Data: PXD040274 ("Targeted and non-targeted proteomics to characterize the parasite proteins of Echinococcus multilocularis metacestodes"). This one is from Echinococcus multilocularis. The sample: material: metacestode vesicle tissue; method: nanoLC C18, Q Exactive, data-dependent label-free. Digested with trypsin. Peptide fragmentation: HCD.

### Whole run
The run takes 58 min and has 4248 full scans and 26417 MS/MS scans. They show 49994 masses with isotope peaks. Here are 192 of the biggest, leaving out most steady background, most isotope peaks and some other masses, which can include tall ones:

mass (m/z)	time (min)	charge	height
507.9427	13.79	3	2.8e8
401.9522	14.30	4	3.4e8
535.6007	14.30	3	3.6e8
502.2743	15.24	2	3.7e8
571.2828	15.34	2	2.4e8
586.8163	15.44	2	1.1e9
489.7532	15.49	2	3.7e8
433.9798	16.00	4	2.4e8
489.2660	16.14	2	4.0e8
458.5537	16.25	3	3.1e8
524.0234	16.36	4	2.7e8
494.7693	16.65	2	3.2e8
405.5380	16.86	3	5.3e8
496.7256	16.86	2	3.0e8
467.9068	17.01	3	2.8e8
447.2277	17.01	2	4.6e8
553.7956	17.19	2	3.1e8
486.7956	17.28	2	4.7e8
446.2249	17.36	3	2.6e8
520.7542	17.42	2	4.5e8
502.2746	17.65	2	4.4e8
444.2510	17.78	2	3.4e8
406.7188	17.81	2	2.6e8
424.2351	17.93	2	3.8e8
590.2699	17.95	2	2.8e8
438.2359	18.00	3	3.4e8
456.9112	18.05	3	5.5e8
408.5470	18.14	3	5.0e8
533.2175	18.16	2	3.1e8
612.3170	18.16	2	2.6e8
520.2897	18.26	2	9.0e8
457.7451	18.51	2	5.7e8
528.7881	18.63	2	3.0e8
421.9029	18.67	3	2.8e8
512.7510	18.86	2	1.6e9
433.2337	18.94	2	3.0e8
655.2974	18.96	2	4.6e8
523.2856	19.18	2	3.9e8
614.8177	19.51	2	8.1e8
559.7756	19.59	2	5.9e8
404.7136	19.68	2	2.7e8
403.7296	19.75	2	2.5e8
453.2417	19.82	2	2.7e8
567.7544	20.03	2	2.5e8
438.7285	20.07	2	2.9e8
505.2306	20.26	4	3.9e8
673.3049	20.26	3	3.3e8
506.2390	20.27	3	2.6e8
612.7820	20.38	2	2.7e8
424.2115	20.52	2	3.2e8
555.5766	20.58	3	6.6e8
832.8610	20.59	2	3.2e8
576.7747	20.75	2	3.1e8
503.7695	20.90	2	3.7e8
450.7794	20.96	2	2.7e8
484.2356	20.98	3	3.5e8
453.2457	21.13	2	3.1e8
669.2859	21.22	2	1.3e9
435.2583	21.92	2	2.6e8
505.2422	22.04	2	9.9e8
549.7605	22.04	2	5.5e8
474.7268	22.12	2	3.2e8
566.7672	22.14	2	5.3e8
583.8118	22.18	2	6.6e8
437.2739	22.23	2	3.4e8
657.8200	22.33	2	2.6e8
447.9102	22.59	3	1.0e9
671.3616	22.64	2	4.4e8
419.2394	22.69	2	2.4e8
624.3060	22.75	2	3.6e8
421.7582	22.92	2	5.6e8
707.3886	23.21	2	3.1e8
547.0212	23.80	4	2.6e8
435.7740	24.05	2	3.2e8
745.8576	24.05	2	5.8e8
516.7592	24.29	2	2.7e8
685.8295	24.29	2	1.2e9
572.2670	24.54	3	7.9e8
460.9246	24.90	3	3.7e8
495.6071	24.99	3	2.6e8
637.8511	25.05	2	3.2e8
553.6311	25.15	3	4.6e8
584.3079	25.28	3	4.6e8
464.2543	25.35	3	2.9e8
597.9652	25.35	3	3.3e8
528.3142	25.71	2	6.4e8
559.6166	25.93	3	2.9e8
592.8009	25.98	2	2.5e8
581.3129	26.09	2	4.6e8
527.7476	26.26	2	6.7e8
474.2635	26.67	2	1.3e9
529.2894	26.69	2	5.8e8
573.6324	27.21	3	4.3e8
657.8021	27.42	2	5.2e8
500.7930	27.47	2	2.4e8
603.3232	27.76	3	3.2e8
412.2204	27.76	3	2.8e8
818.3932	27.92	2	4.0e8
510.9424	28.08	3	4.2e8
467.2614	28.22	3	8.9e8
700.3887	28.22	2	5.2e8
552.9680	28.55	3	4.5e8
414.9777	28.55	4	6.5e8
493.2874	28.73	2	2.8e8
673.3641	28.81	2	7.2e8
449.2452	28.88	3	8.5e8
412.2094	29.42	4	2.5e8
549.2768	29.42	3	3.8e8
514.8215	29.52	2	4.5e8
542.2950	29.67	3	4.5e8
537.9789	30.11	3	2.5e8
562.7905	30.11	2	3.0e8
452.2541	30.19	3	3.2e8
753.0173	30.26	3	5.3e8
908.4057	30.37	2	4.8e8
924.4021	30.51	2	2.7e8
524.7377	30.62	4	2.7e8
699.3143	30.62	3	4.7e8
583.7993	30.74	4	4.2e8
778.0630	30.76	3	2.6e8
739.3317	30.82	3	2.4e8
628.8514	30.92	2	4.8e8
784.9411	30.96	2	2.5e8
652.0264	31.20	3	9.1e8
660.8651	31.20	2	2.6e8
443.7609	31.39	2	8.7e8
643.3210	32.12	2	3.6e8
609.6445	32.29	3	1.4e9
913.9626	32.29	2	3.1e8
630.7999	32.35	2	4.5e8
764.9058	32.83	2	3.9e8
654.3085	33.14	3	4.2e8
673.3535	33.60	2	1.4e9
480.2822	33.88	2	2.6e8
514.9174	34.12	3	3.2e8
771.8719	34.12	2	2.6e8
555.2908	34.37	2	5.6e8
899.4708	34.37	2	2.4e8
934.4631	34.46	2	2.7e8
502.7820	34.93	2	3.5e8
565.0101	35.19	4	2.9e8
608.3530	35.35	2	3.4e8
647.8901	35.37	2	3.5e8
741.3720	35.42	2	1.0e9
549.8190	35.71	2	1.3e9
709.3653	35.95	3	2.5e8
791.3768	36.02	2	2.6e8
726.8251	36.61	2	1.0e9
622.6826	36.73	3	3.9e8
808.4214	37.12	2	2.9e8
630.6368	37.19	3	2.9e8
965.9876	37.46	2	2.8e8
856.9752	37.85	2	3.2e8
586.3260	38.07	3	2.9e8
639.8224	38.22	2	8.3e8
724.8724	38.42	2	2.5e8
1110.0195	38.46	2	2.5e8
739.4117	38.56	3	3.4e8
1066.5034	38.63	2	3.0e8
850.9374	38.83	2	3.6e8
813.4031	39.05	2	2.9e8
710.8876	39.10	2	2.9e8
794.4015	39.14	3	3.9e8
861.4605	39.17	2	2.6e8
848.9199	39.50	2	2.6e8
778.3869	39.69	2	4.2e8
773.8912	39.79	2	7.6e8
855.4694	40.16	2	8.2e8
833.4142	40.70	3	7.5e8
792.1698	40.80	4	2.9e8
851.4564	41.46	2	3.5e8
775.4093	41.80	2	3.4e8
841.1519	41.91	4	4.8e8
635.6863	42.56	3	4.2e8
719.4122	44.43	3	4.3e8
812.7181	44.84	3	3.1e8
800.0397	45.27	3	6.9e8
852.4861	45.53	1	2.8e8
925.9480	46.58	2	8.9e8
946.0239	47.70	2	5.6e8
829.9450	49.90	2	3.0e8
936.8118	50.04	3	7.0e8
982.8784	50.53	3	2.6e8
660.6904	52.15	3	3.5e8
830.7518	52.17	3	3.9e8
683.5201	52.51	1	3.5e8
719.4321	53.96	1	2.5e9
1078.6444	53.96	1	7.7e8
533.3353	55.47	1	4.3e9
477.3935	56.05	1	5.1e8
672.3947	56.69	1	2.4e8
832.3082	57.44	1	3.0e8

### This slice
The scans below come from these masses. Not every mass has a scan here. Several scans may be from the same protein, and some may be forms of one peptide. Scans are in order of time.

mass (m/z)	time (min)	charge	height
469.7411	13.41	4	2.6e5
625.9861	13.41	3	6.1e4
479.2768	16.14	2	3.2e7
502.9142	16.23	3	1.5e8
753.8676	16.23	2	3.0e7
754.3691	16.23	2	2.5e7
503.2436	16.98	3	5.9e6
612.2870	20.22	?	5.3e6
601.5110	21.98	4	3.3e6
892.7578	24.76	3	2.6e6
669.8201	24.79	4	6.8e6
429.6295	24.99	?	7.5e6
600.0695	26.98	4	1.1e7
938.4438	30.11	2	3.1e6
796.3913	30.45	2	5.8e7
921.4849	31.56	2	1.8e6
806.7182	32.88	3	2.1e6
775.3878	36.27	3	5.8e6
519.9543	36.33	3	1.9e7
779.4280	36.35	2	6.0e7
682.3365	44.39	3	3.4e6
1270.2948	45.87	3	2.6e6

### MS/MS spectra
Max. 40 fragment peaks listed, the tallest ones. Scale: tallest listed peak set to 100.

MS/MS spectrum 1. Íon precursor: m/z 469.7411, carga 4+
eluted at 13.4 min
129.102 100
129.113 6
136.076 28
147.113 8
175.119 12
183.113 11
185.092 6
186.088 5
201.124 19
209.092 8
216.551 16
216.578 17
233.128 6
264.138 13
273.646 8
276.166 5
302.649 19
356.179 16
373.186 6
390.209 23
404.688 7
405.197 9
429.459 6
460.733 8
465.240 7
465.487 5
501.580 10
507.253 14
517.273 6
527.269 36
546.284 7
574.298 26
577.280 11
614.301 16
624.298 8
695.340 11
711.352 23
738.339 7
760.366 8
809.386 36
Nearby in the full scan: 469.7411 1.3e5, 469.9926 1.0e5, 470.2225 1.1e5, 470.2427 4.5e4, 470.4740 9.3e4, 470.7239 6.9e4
Fragment assignments: 129.113 is Imm-R; 175.119 is y(1); 185.092 is int. PS; 186.088 is int. AN; 201.124 is a(2); 264.138 is y(4)++; 276.166 is y(2); 356.179 is y(6)++; 373.186 is y(3)-NH3; 390.209 is y(3); 404.688 is y(7)-NH3++; 465.240 is prec-H2O++++; 465.487 is prec-NH3++++; 507.253 is y(14)+++; 517.273 is b(10)-H2O++; 527.269 is y(4); 574.298 is b(11)-H2O++; 614.301 is y(5); 711.352 is y(6); 760.366 is y(14)++
First choice: EVKPDRPSAANPSHNTR (90%)

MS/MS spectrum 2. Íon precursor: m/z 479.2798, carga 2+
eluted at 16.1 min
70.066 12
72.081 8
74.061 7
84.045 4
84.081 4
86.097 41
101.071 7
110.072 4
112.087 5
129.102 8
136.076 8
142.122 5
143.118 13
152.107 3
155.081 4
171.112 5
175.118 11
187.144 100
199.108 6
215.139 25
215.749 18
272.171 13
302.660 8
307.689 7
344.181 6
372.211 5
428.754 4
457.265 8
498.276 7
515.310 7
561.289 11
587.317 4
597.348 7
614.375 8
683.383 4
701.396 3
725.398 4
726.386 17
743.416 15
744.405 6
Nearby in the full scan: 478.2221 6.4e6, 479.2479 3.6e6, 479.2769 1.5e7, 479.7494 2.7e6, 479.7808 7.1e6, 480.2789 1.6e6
Fragment assignments: 70.066 is Imm-P; 72.081 is Imm-V; 74.061 is a(1); 84.045 is Imm-E-H2O; 86.097 is Imm-L/I; 112.087 is Imm-R-NH3; 175.118 is y(1); 187.144 is a(2); 215.139 is b(2); 272.171 is y(2); 307.689 is y(5)++; 344.181 is b(3); 372.211 is y(6)++; 428.754 is y(7)++; 498.276 is y(4)-NH3; 515.310 is y(4); 597.348 is y(5)-NH3; 614.375 is y(5); 725.398 is y(6)-H2O; 726.386 is y(6)-NH3; 743.416 is y(6)
First choice: TIEVSRPR (99%)

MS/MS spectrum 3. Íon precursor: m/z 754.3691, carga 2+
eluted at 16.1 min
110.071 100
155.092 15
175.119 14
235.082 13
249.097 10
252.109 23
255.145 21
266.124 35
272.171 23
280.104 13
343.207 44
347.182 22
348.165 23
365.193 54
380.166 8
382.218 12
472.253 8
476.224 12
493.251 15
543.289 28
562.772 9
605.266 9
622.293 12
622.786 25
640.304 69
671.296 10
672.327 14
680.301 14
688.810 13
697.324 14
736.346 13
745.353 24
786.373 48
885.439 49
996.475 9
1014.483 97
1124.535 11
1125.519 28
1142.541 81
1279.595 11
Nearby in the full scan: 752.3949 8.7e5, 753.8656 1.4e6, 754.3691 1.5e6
Fragment assignments: 110.071 is Imm-H; 175.119 is y(1); 252.109 is int. NH; 255.145 is y(2)-NH3; 266.124 is int. HQ; 272.171 is y(2); 343.207 is y(3); 347.182 is b(3)-H2O; 348.165 is b(3)-NH3; 365.193 is b(3); 380.166 is int. NHQ; 472.253 is y(4); 476.224 is b(4)-NH3; 493.251 is b(4); 543.289 is y(5); 562.772 is y(10)-H2O++; 605.266 is b(5)-NH3; 622.293 is b(5); 640.304 is y(11)++; 672.327 is y(6); 688.810 is y(12)-NH3++; 697.324 is y(12)++; 745.353 is prec-NH3++; 786.373 is y(7); 885.439 is y(8); 996.475 is y(9)-H2O; 1014.483 is y(9); 1124.535 is y(10)-H2O; 1125.519 is y(10)-NH3; 1142.541 is y(10); 1279.595 is y(11)
First choice: INHQEVNEAEAPR via the M+1 peak (99%)

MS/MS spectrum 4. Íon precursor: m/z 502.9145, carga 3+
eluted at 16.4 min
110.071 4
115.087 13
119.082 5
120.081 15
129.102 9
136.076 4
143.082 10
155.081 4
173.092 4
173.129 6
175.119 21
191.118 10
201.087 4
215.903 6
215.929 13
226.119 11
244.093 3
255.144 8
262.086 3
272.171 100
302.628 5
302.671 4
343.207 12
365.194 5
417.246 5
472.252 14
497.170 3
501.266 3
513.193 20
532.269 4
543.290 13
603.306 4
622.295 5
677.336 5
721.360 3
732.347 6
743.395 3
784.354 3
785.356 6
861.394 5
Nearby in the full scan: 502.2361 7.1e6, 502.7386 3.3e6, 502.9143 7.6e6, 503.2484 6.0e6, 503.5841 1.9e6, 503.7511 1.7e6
Fragment assignments: 110.071 is Imm-H; 173.092 is int. EA-CO; 175.119 is y(1); 201.087 is int. EA; 244.093 is int. NE; 255.144 is y(2)-NH3; 272.171 is y(2); 343.207 is y(3); 365.194 is b(3); 472.252 is y(4); 543.290 is y(5); 622.295 is b(5); 721.360 is b(6)
First choice: INHQEVNEAEAPR (99%)

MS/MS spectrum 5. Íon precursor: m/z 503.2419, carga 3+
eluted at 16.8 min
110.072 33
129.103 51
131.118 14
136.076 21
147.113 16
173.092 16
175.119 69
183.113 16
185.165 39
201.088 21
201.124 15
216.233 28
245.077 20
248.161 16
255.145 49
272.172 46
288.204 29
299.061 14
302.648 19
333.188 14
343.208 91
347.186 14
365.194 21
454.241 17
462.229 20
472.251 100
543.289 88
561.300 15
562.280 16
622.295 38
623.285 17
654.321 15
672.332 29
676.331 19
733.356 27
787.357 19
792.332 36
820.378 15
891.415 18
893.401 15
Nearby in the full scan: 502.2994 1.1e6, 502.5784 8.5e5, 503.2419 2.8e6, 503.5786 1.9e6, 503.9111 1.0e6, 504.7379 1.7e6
Against scan 4, this peptide measures about 0.98 Da heavier. Shared peaks include scan 4's b(3), b(5), y(1), y(2), y(3), y(4) and y(5).
Fragment assignments: 110.072 is Imm-H; 173.092 is int. EA-CO; 175.119 is y(1); 201.088 is int. EA; 245.077 is int. N(+0.98)E; 255.145 is y(2)-NH3; 272.172 is y(2); 302.648 is b(5)-H2O++; 343.208 is y(3); 347.186 is b(3)-H2O; 365.194 is b(3); 454.241 is y(4)-H2O; 472.251 is y(4); 543.289 is y(5); 622.295 is b(5); 654.321 is y(6)-H2O; 672.332 is y(6); 787.357 is y(7)
First choice: INHQEVN(+0.98)EAEAPR (98%)

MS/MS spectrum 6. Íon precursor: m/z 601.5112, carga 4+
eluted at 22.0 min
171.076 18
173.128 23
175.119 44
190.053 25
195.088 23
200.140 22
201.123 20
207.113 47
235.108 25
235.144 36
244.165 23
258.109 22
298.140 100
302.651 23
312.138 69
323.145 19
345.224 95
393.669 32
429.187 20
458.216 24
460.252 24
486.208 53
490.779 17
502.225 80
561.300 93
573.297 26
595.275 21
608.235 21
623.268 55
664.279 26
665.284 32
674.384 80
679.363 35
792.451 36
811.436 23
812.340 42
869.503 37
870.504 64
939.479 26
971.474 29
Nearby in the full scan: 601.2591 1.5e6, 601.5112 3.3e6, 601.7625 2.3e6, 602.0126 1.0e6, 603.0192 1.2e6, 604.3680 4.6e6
Fragment assignments: 175.119 is y(1); 195.088 is b(2); 207.113 is int. YA-CO; 235.108 is int. YA; 312.138 is b(5)++; 323.145 is b(3); 345.224 is y(3); 393.669 is b(6)++; 429.187 is b(7)++; 458.216 is a(4); 460.252 is y(4); 486.208 is b(4); 561.300 is y(5); 595.275 is a(5); 623.268 is b(5); 674.384 is y(6); 811.436 is y(7); 971.474 is y(8)
First choice: HGQYHYAENDSEC(+57.02)HLTDLGR via the M+1 peak (99%)

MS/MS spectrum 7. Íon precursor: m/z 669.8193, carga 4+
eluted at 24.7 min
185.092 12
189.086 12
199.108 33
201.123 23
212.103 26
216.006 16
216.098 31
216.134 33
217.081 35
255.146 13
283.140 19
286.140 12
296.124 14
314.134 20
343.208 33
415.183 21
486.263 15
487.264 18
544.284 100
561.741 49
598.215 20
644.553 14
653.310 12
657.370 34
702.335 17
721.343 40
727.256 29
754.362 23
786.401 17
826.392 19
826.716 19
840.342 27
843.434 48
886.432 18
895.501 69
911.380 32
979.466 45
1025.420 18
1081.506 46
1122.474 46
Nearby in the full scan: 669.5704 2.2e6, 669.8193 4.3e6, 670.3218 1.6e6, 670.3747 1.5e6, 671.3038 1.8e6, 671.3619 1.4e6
Fragment assignments: 185.092 is int. PS; 189.086 is int. SE-CO; 199.108 is b(2); 216.098 is int. GGT; 217.081 is int. SE; 255.146 is y(2)-NH3; 286.140 is b(3); 296.124 is int. PSE-H2O; 314.134 is int. PSE; 415.183 is b(4); 486.263 is y(10)++; 487.264 is y(5); 544.284 is y(6); 653.310 is y(19)+++; 657.370 is y(7); 702.335 is y(20)+++; 721.343 is y(21)+++; 754.362 is y(22)+++; 826.392 is y(24)+++; 843.434 is y(9); 886.432 is y(17)++; 979.466 is y(19)++; 1081.506 is y(21)++
First choice: TPSEVGFGEAEDREEAKGEIGGGTPR via the M+1 peak (99%)

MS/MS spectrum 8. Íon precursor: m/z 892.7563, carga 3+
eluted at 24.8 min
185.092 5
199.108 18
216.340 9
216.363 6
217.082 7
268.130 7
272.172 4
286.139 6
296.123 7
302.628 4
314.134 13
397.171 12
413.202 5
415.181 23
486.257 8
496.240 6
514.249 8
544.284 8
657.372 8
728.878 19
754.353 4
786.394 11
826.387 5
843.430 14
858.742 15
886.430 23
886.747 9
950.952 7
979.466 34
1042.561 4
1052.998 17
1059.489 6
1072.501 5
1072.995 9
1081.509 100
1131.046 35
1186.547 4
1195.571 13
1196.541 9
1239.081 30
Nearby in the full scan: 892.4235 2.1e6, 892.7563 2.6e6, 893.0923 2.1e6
Fragment assignments: 185.092 is int. PS; 199.108 is b(2); 217.082 is int. SE; 268.130 is b(3)-H2O; 272.172 is y(2); 286.139 is b(3); 296.123 is int. PSE-H2O; 314.134 is int. PSE; 397.171 is b(4)-H2O; 413.202 is int. PSEV; 415.181 is b(4); 486.257 is a(5); 496.240 is b(5)-H2O; 514.249 is b(5); 544.284 is y(6); 657.372 is y(7); 728.878 is y(14)++; 786.394 is y(15)++; 826.387 is y(24)+++; 843.430 is y(9); 858.742 is y(25)+++; 886.430 is y(17)++; 886.747 is prec-NH3+++; 950.952 is y(18)++; 979.466 is y(19)++; 1042.561 is y(11); 1052.998 is y(20)++; 1072.501 is y(21)-H2O++; 1072.995 is y(21)-NH3++; 1081.509 is y(21)++; 1131.046 is y(22)++; 1186.547 is y(23)-H2O++; 1195.571 is y(23)++; 1239.081 is y(24)++
First choice: TPSEVGFGEAEDREEAKGEIGGGTPR via the M+1 peak (99%)

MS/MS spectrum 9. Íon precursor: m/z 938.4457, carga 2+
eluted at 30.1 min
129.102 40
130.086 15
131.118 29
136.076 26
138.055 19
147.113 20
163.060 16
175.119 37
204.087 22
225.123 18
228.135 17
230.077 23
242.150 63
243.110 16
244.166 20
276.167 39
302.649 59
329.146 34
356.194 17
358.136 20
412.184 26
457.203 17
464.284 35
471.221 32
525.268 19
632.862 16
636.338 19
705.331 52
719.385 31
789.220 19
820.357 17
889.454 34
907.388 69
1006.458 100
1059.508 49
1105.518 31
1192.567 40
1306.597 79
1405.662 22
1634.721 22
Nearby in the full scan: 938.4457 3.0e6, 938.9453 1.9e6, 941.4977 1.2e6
Fragment assignments: 175.119 is y(1); 225.123 is b(2)-NH3; 230.077 is int. ND; 242.150 is b(2); 243.110 is int. QN; 276.167 is y(2); 329.146 is int. NDV; 356.194 is b(3); 358.136 is int. QND; 457.203 is int. QNDV; 471.221 is b(4); 705.331 is y(5); 820.357 is y(6); 907.388 is y(7); 1006.458 is y(8); 1105.518 is y(9); 1192.567 is y(10); 1306.597 is y(11); 1405.662 is y(12); 1634.721 is y(14)
First choice: IQNDVNSVVSDNWETR (99%)

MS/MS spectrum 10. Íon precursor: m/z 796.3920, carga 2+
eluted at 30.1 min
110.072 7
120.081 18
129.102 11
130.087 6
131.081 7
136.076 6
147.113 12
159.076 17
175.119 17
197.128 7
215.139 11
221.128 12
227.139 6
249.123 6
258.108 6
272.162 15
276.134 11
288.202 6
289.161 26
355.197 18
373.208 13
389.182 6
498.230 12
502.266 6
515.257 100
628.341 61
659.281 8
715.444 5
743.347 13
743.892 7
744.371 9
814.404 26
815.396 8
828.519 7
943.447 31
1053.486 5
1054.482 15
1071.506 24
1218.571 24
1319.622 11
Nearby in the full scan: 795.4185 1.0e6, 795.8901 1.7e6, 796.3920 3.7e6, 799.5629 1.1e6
Fragment assignments: 120.081 is Imm-F; 131.081 is a(2); 159.076 is b(2); 175.119 is y(1); 197.128 is int. LT-H2O; 215.139 is int. LT; 221.128 is int. TF-CO; 249.123 is int. TF; 258.108 is int. QE; 272.162 is b(3); 276.134 is int. FQ; 289.161 is y(2); 355.197 is b(4)-H2O; 373.208 is b(4); 498.230 is y(4)-NH3; 502.266 is b(5)-H2O; 515.257 is y(4); 628.341 is y(5); 814.404 is y(7); 943.447 is y(8); 1053.486 is y(9)-H2O; 1054.482 is y(9)-NH3; 1071.506 is y(9); 1218.571 is y(10); 1319.622 is y(11)
First choice: SALTFQEADIPENR via the M+1 peak (99%)

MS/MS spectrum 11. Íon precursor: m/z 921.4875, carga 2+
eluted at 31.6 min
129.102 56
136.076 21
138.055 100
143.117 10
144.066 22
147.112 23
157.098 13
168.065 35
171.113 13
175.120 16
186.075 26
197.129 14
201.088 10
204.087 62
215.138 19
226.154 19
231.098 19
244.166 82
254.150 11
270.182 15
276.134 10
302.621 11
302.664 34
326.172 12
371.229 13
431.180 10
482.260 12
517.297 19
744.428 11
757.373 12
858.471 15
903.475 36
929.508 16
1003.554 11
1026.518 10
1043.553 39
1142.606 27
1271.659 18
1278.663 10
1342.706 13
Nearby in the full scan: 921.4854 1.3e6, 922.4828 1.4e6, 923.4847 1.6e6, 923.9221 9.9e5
Fragment assignments: 129.102 is a(2); 143.117 is int. GL-CO; 147.112 is y(1); 157.098 is b(2); 171.113 is int. GL; 197.129 is int. VP; 201.088 is int. EA; 215.138 is int. LT; 226.154 is y(2)-H2O; 231.098 is int. TE; 244.166 is y(2); 270.182 is b(3); 371.229 is b(4); 431.180 is int. TEAE; 482.260 is b(5)-H2O; 517.297 is y(5); 744.428 is y(8); 858.471 is y(9); 929.508 is y(10); 1026.518 is y(11)-NH3; 1043.553 is y(11); 1142.606 is y(12); 1271.659 is y(13); 1342.706 is y(14)
First choice: GVLTEAEVNANGGLSSVPK (99%)

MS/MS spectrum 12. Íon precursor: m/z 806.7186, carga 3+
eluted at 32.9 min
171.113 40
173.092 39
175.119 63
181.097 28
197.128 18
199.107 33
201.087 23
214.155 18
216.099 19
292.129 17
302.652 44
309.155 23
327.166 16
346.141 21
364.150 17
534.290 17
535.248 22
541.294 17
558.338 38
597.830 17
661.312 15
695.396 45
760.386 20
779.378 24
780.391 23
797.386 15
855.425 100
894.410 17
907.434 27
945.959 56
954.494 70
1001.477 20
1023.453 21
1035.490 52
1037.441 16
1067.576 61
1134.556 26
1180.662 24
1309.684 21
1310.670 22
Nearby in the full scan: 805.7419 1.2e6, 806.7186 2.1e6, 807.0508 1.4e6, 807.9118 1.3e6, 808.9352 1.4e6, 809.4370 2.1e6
Fragment assignments: 171.113 is int. PT-CO; 173.092 is a(2); 175.119 is y(1); 181.097 is int. PT-H2O; 199.107 is int. PT; 201.087 is b(2); 216.099 is int. QS; 309.155 is int. PTQ-H2O; 327.166 is int. PTQ; 534.290 is y(9)++; 558.338 is y(5); 695.396 is y(6); 855.425 is y(7); 945.959 is y(16)++; 954.494 is y(8); 1001.477 is y(17)-NH3++; 1067.576 is y(9); 1180.662 is y(10)
First choice: AEPTQSEDSYEILVC(+57.02)HGNVIR via the M+1 peak (99%)

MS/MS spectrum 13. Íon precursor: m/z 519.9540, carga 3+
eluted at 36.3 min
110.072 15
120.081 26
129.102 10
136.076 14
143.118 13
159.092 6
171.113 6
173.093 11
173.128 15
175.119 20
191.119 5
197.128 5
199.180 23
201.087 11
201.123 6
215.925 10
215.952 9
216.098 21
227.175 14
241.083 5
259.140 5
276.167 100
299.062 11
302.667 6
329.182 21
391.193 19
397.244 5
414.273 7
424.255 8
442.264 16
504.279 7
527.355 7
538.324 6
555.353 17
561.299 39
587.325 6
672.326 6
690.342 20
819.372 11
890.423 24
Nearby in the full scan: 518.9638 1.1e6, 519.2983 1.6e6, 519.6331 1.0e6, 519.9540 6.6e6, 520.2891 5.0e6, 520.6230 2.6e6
Fragment assignments: 143.118 is int. GI-CO; 171.113 is int. GI; 173.093 is int. AE-CO; 175.119 is y(1); 199.180 is a(2); 201.087 is int. AE; 216.098 is int. TN; 227.175 is b(2); 259.140 is y(2)-NH3; 276.167 is y(2); 329.182 is int. LTN; 391.193 is y(3); 414.273 is a(4); 424.255 is b(4)-H2O; 442.264 is b(4); 504.279 is y(4); 527.355 is a(5); 538.324 is b(5)-NH3; 555.353 is b(5); 561.299 is y(5); 672.326 is y(6)-H2O; 690.342 is y(6); 890.423 is y(8)
First choice: LLTNIIAEEGIDTR (99%)

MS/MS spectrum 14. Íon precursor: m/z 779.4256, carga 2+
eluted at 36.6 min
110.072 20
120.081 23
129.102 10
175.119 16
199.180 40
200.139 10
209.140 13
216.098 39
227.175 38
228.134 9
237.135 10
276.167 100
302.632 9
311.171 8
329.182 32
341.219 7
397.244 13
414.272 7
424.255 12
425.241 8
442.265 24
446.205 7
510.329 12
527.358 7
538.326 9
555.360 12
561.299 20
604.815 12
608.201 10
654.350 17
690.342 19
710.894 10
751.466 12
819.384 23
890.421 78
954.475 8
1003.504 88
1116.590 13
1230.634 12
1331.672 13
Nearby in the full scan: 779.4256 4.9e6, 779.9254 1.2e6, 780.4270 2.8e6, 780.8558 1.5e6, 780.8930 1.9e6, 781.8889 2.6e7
Same neutral mass as scan 13, in a different charge state and at about the same time. Shared peaks include that scan's b(2), b(4), y(1), y(2), y(5), y(6) and y(8).
Fragment assignments: 175.119 is y(1); 199.180 is a(2); 200.139 is int. NI-CO; 216.098 is int. TN; 227.175 is b(2); 228.134 is int. NI; 276.167 is y(2); 311.171 is int. LTN-H2O; 329.182 is int. LTN; 341.219 is int. NII; 414.272 is a(4); 424.255 is b(4)-H2O; 425.241 is b(4)-NH3; 442.265 is b(4); 538.326 is b(5)-NH3; 561.299 is y(5); 690.342 is y(6); 819.384 is y(7); 890.421 is y(8); 1003.504 is y(9); 1116.590 is y(10); 1230.634 is y(11); 1331.672 is y(12)
First choice: LLTNIIAEEGIDTR (99%)

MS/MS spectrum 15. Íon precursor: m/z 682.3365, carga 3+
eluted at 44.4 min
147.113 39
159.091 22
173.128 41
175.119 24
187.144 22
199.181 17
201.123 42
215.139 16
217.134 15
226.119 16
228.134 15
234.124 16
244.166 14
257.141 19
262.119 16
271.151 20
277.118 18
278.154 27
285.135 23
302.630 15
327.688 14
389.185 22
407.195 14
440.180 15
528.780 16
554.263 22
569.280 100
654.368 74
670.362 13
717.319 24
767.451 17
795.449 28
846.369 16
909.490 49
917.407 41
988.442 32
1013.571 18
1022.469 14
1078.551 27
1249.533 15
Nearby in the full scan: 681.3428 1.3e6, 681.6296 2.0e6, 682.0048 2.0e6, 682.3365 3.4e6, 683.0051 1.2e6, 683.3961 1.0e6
Fragment assignments: nothing assigned
First choice: unknown

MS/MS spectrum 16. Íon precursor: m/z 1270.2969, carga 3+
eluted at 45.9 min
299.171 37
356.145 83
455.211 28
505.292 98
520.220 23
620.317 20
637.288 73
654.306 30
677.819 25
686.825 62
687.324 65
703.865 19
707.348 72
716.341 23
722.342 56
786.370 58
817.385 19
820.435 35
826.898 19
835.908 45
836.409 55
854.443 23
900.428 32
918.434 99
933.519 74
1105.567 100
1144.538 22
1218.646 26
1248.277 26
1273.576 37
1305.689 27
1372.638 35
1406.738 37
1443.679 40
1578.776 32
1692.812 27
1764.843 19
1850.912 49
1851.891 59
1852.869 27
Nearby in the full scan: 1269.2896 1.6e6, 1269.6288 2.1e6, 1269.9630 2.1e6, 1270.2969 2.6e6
Fragment assignments: nothing assigned
First choice: unknown

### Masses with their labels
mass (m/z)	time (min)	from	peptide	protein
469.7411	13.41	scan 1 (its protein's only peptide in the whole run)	EVKPDRPSAANPSHNTR	DNA polymerase delta subunit 3 (A0A068Y026) (rests on one peptide)
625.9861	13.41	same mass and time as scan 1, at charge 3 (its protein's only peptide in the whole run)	EVKPDRPSAANPSHNTR	DNA polymerase delta subunit 3 (A0A068Y026) (rests on one peptide)
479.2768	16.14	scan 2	TIEVSRPR	Expressed conserved protein (A0A068YFD4)
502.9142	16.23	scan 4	INHQEVNEAEAPR	Expressed conserved protein (A0A068YFD4)
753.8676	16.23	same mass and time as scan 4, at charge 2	INHQEVNEAEAPR	Expressed conserved protein (A0A068YFD4)
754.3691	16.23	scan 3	INHQEVNEAEAPR via the M+1 peak	Expressed conserved protein (A0A068YFD4)
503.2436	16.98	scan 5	INHQEVN(+0.98)EAEAPR	Expressed conserved protein (A0A068YFD4)
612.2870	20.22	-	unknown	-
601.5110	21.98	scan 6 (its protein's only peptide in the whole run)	HGQYHYAENDSEC(+57.02)HLTDLGR via the M+1 peak	Serine/threonine-protein phosphatase PGAM5, mitochondrial (A0A068Y3Q2) (rests on one peptide)
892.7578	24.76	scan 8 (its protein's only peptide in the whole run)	TPSEVGFGEAEDREEAKGEIGGGTPR via the M+1 peak	Serine/threonine-protein phosphatase 2A 55 kDa regulatory subunit B (A0A068YJ36) (rests on one peptide)
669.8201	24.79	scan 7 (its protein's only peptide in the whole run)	TPSEVGFGEAEDREEAKGEIGGGTPR via the M+1 peak	Serine/threonine-protein phosphatase 2A 55 kDa regulatory subunit B (A0A068YJ36) (rests on one peptide)
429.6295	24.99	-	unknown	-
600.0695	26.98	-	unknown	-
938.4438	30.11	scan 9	IQNDVNSVVSDNWETR	Expressed conserved protein (A0A068YFD4)
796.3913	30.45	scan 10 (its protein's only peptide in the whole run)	SALTFQEADIPENR via the M+1 peak	Serine/threonine-protein phosphatase 2A 55 kDa regulatory subunit B (A0A068YJ36) (rests on one peptide)
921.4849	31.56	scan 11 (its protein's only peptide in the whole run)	GVLTEAEVNANGGLSSVPK	Serine/threonine-protein phosphatase 2A 55 kDa regulatory subunit B (A0A068YJ36) (rests on one peptide)
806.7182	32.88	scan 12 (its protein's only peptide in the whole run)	AEPTQSEDSYEILVC(+57.02)HGNVIR via the M+1 peak	Serine/threonine-protein phosphatase PGAM5, mitochondrial (A0A068Y3Q2) (rests on one peptide)
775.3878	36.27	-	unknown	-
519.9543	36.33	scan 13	LLTNIIAEEGIDTR	Expressed conserved protein (A0A068YFD4)
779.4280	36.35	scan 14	LLTNIIAEEGIDTR	Expressed conserved protein (A0A068YFD4)
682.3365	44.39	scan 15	unknown	-
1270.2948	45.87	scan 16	unknown	-

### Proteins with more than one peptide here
- Scans 2, 3, 4, 5, 9, 13 and 14: 4 peptides of Expressed conserved protein (EmuJ_000865600, A0A068YFD4). These scans cover residues 232-268 and 275-288 of its 449 residues.
- Scans 6 and 12: 2 peptides of Serine/threonine-protein phosphatase PGAM5, mitochondrial (A0A068Y3Q2). These scans cover residues 89-108 and 199-219 of its 273 residues.
- Scans 7, 8, 10 and 11: 3 peptides of Serine/threonine-protein phosphatase 2A 55 kDa regulatory subunit B (EmuJ_001000500, A0A068YJ36). These scans cover residues 149-174, 305-318 and 416-434 of its 502 residues.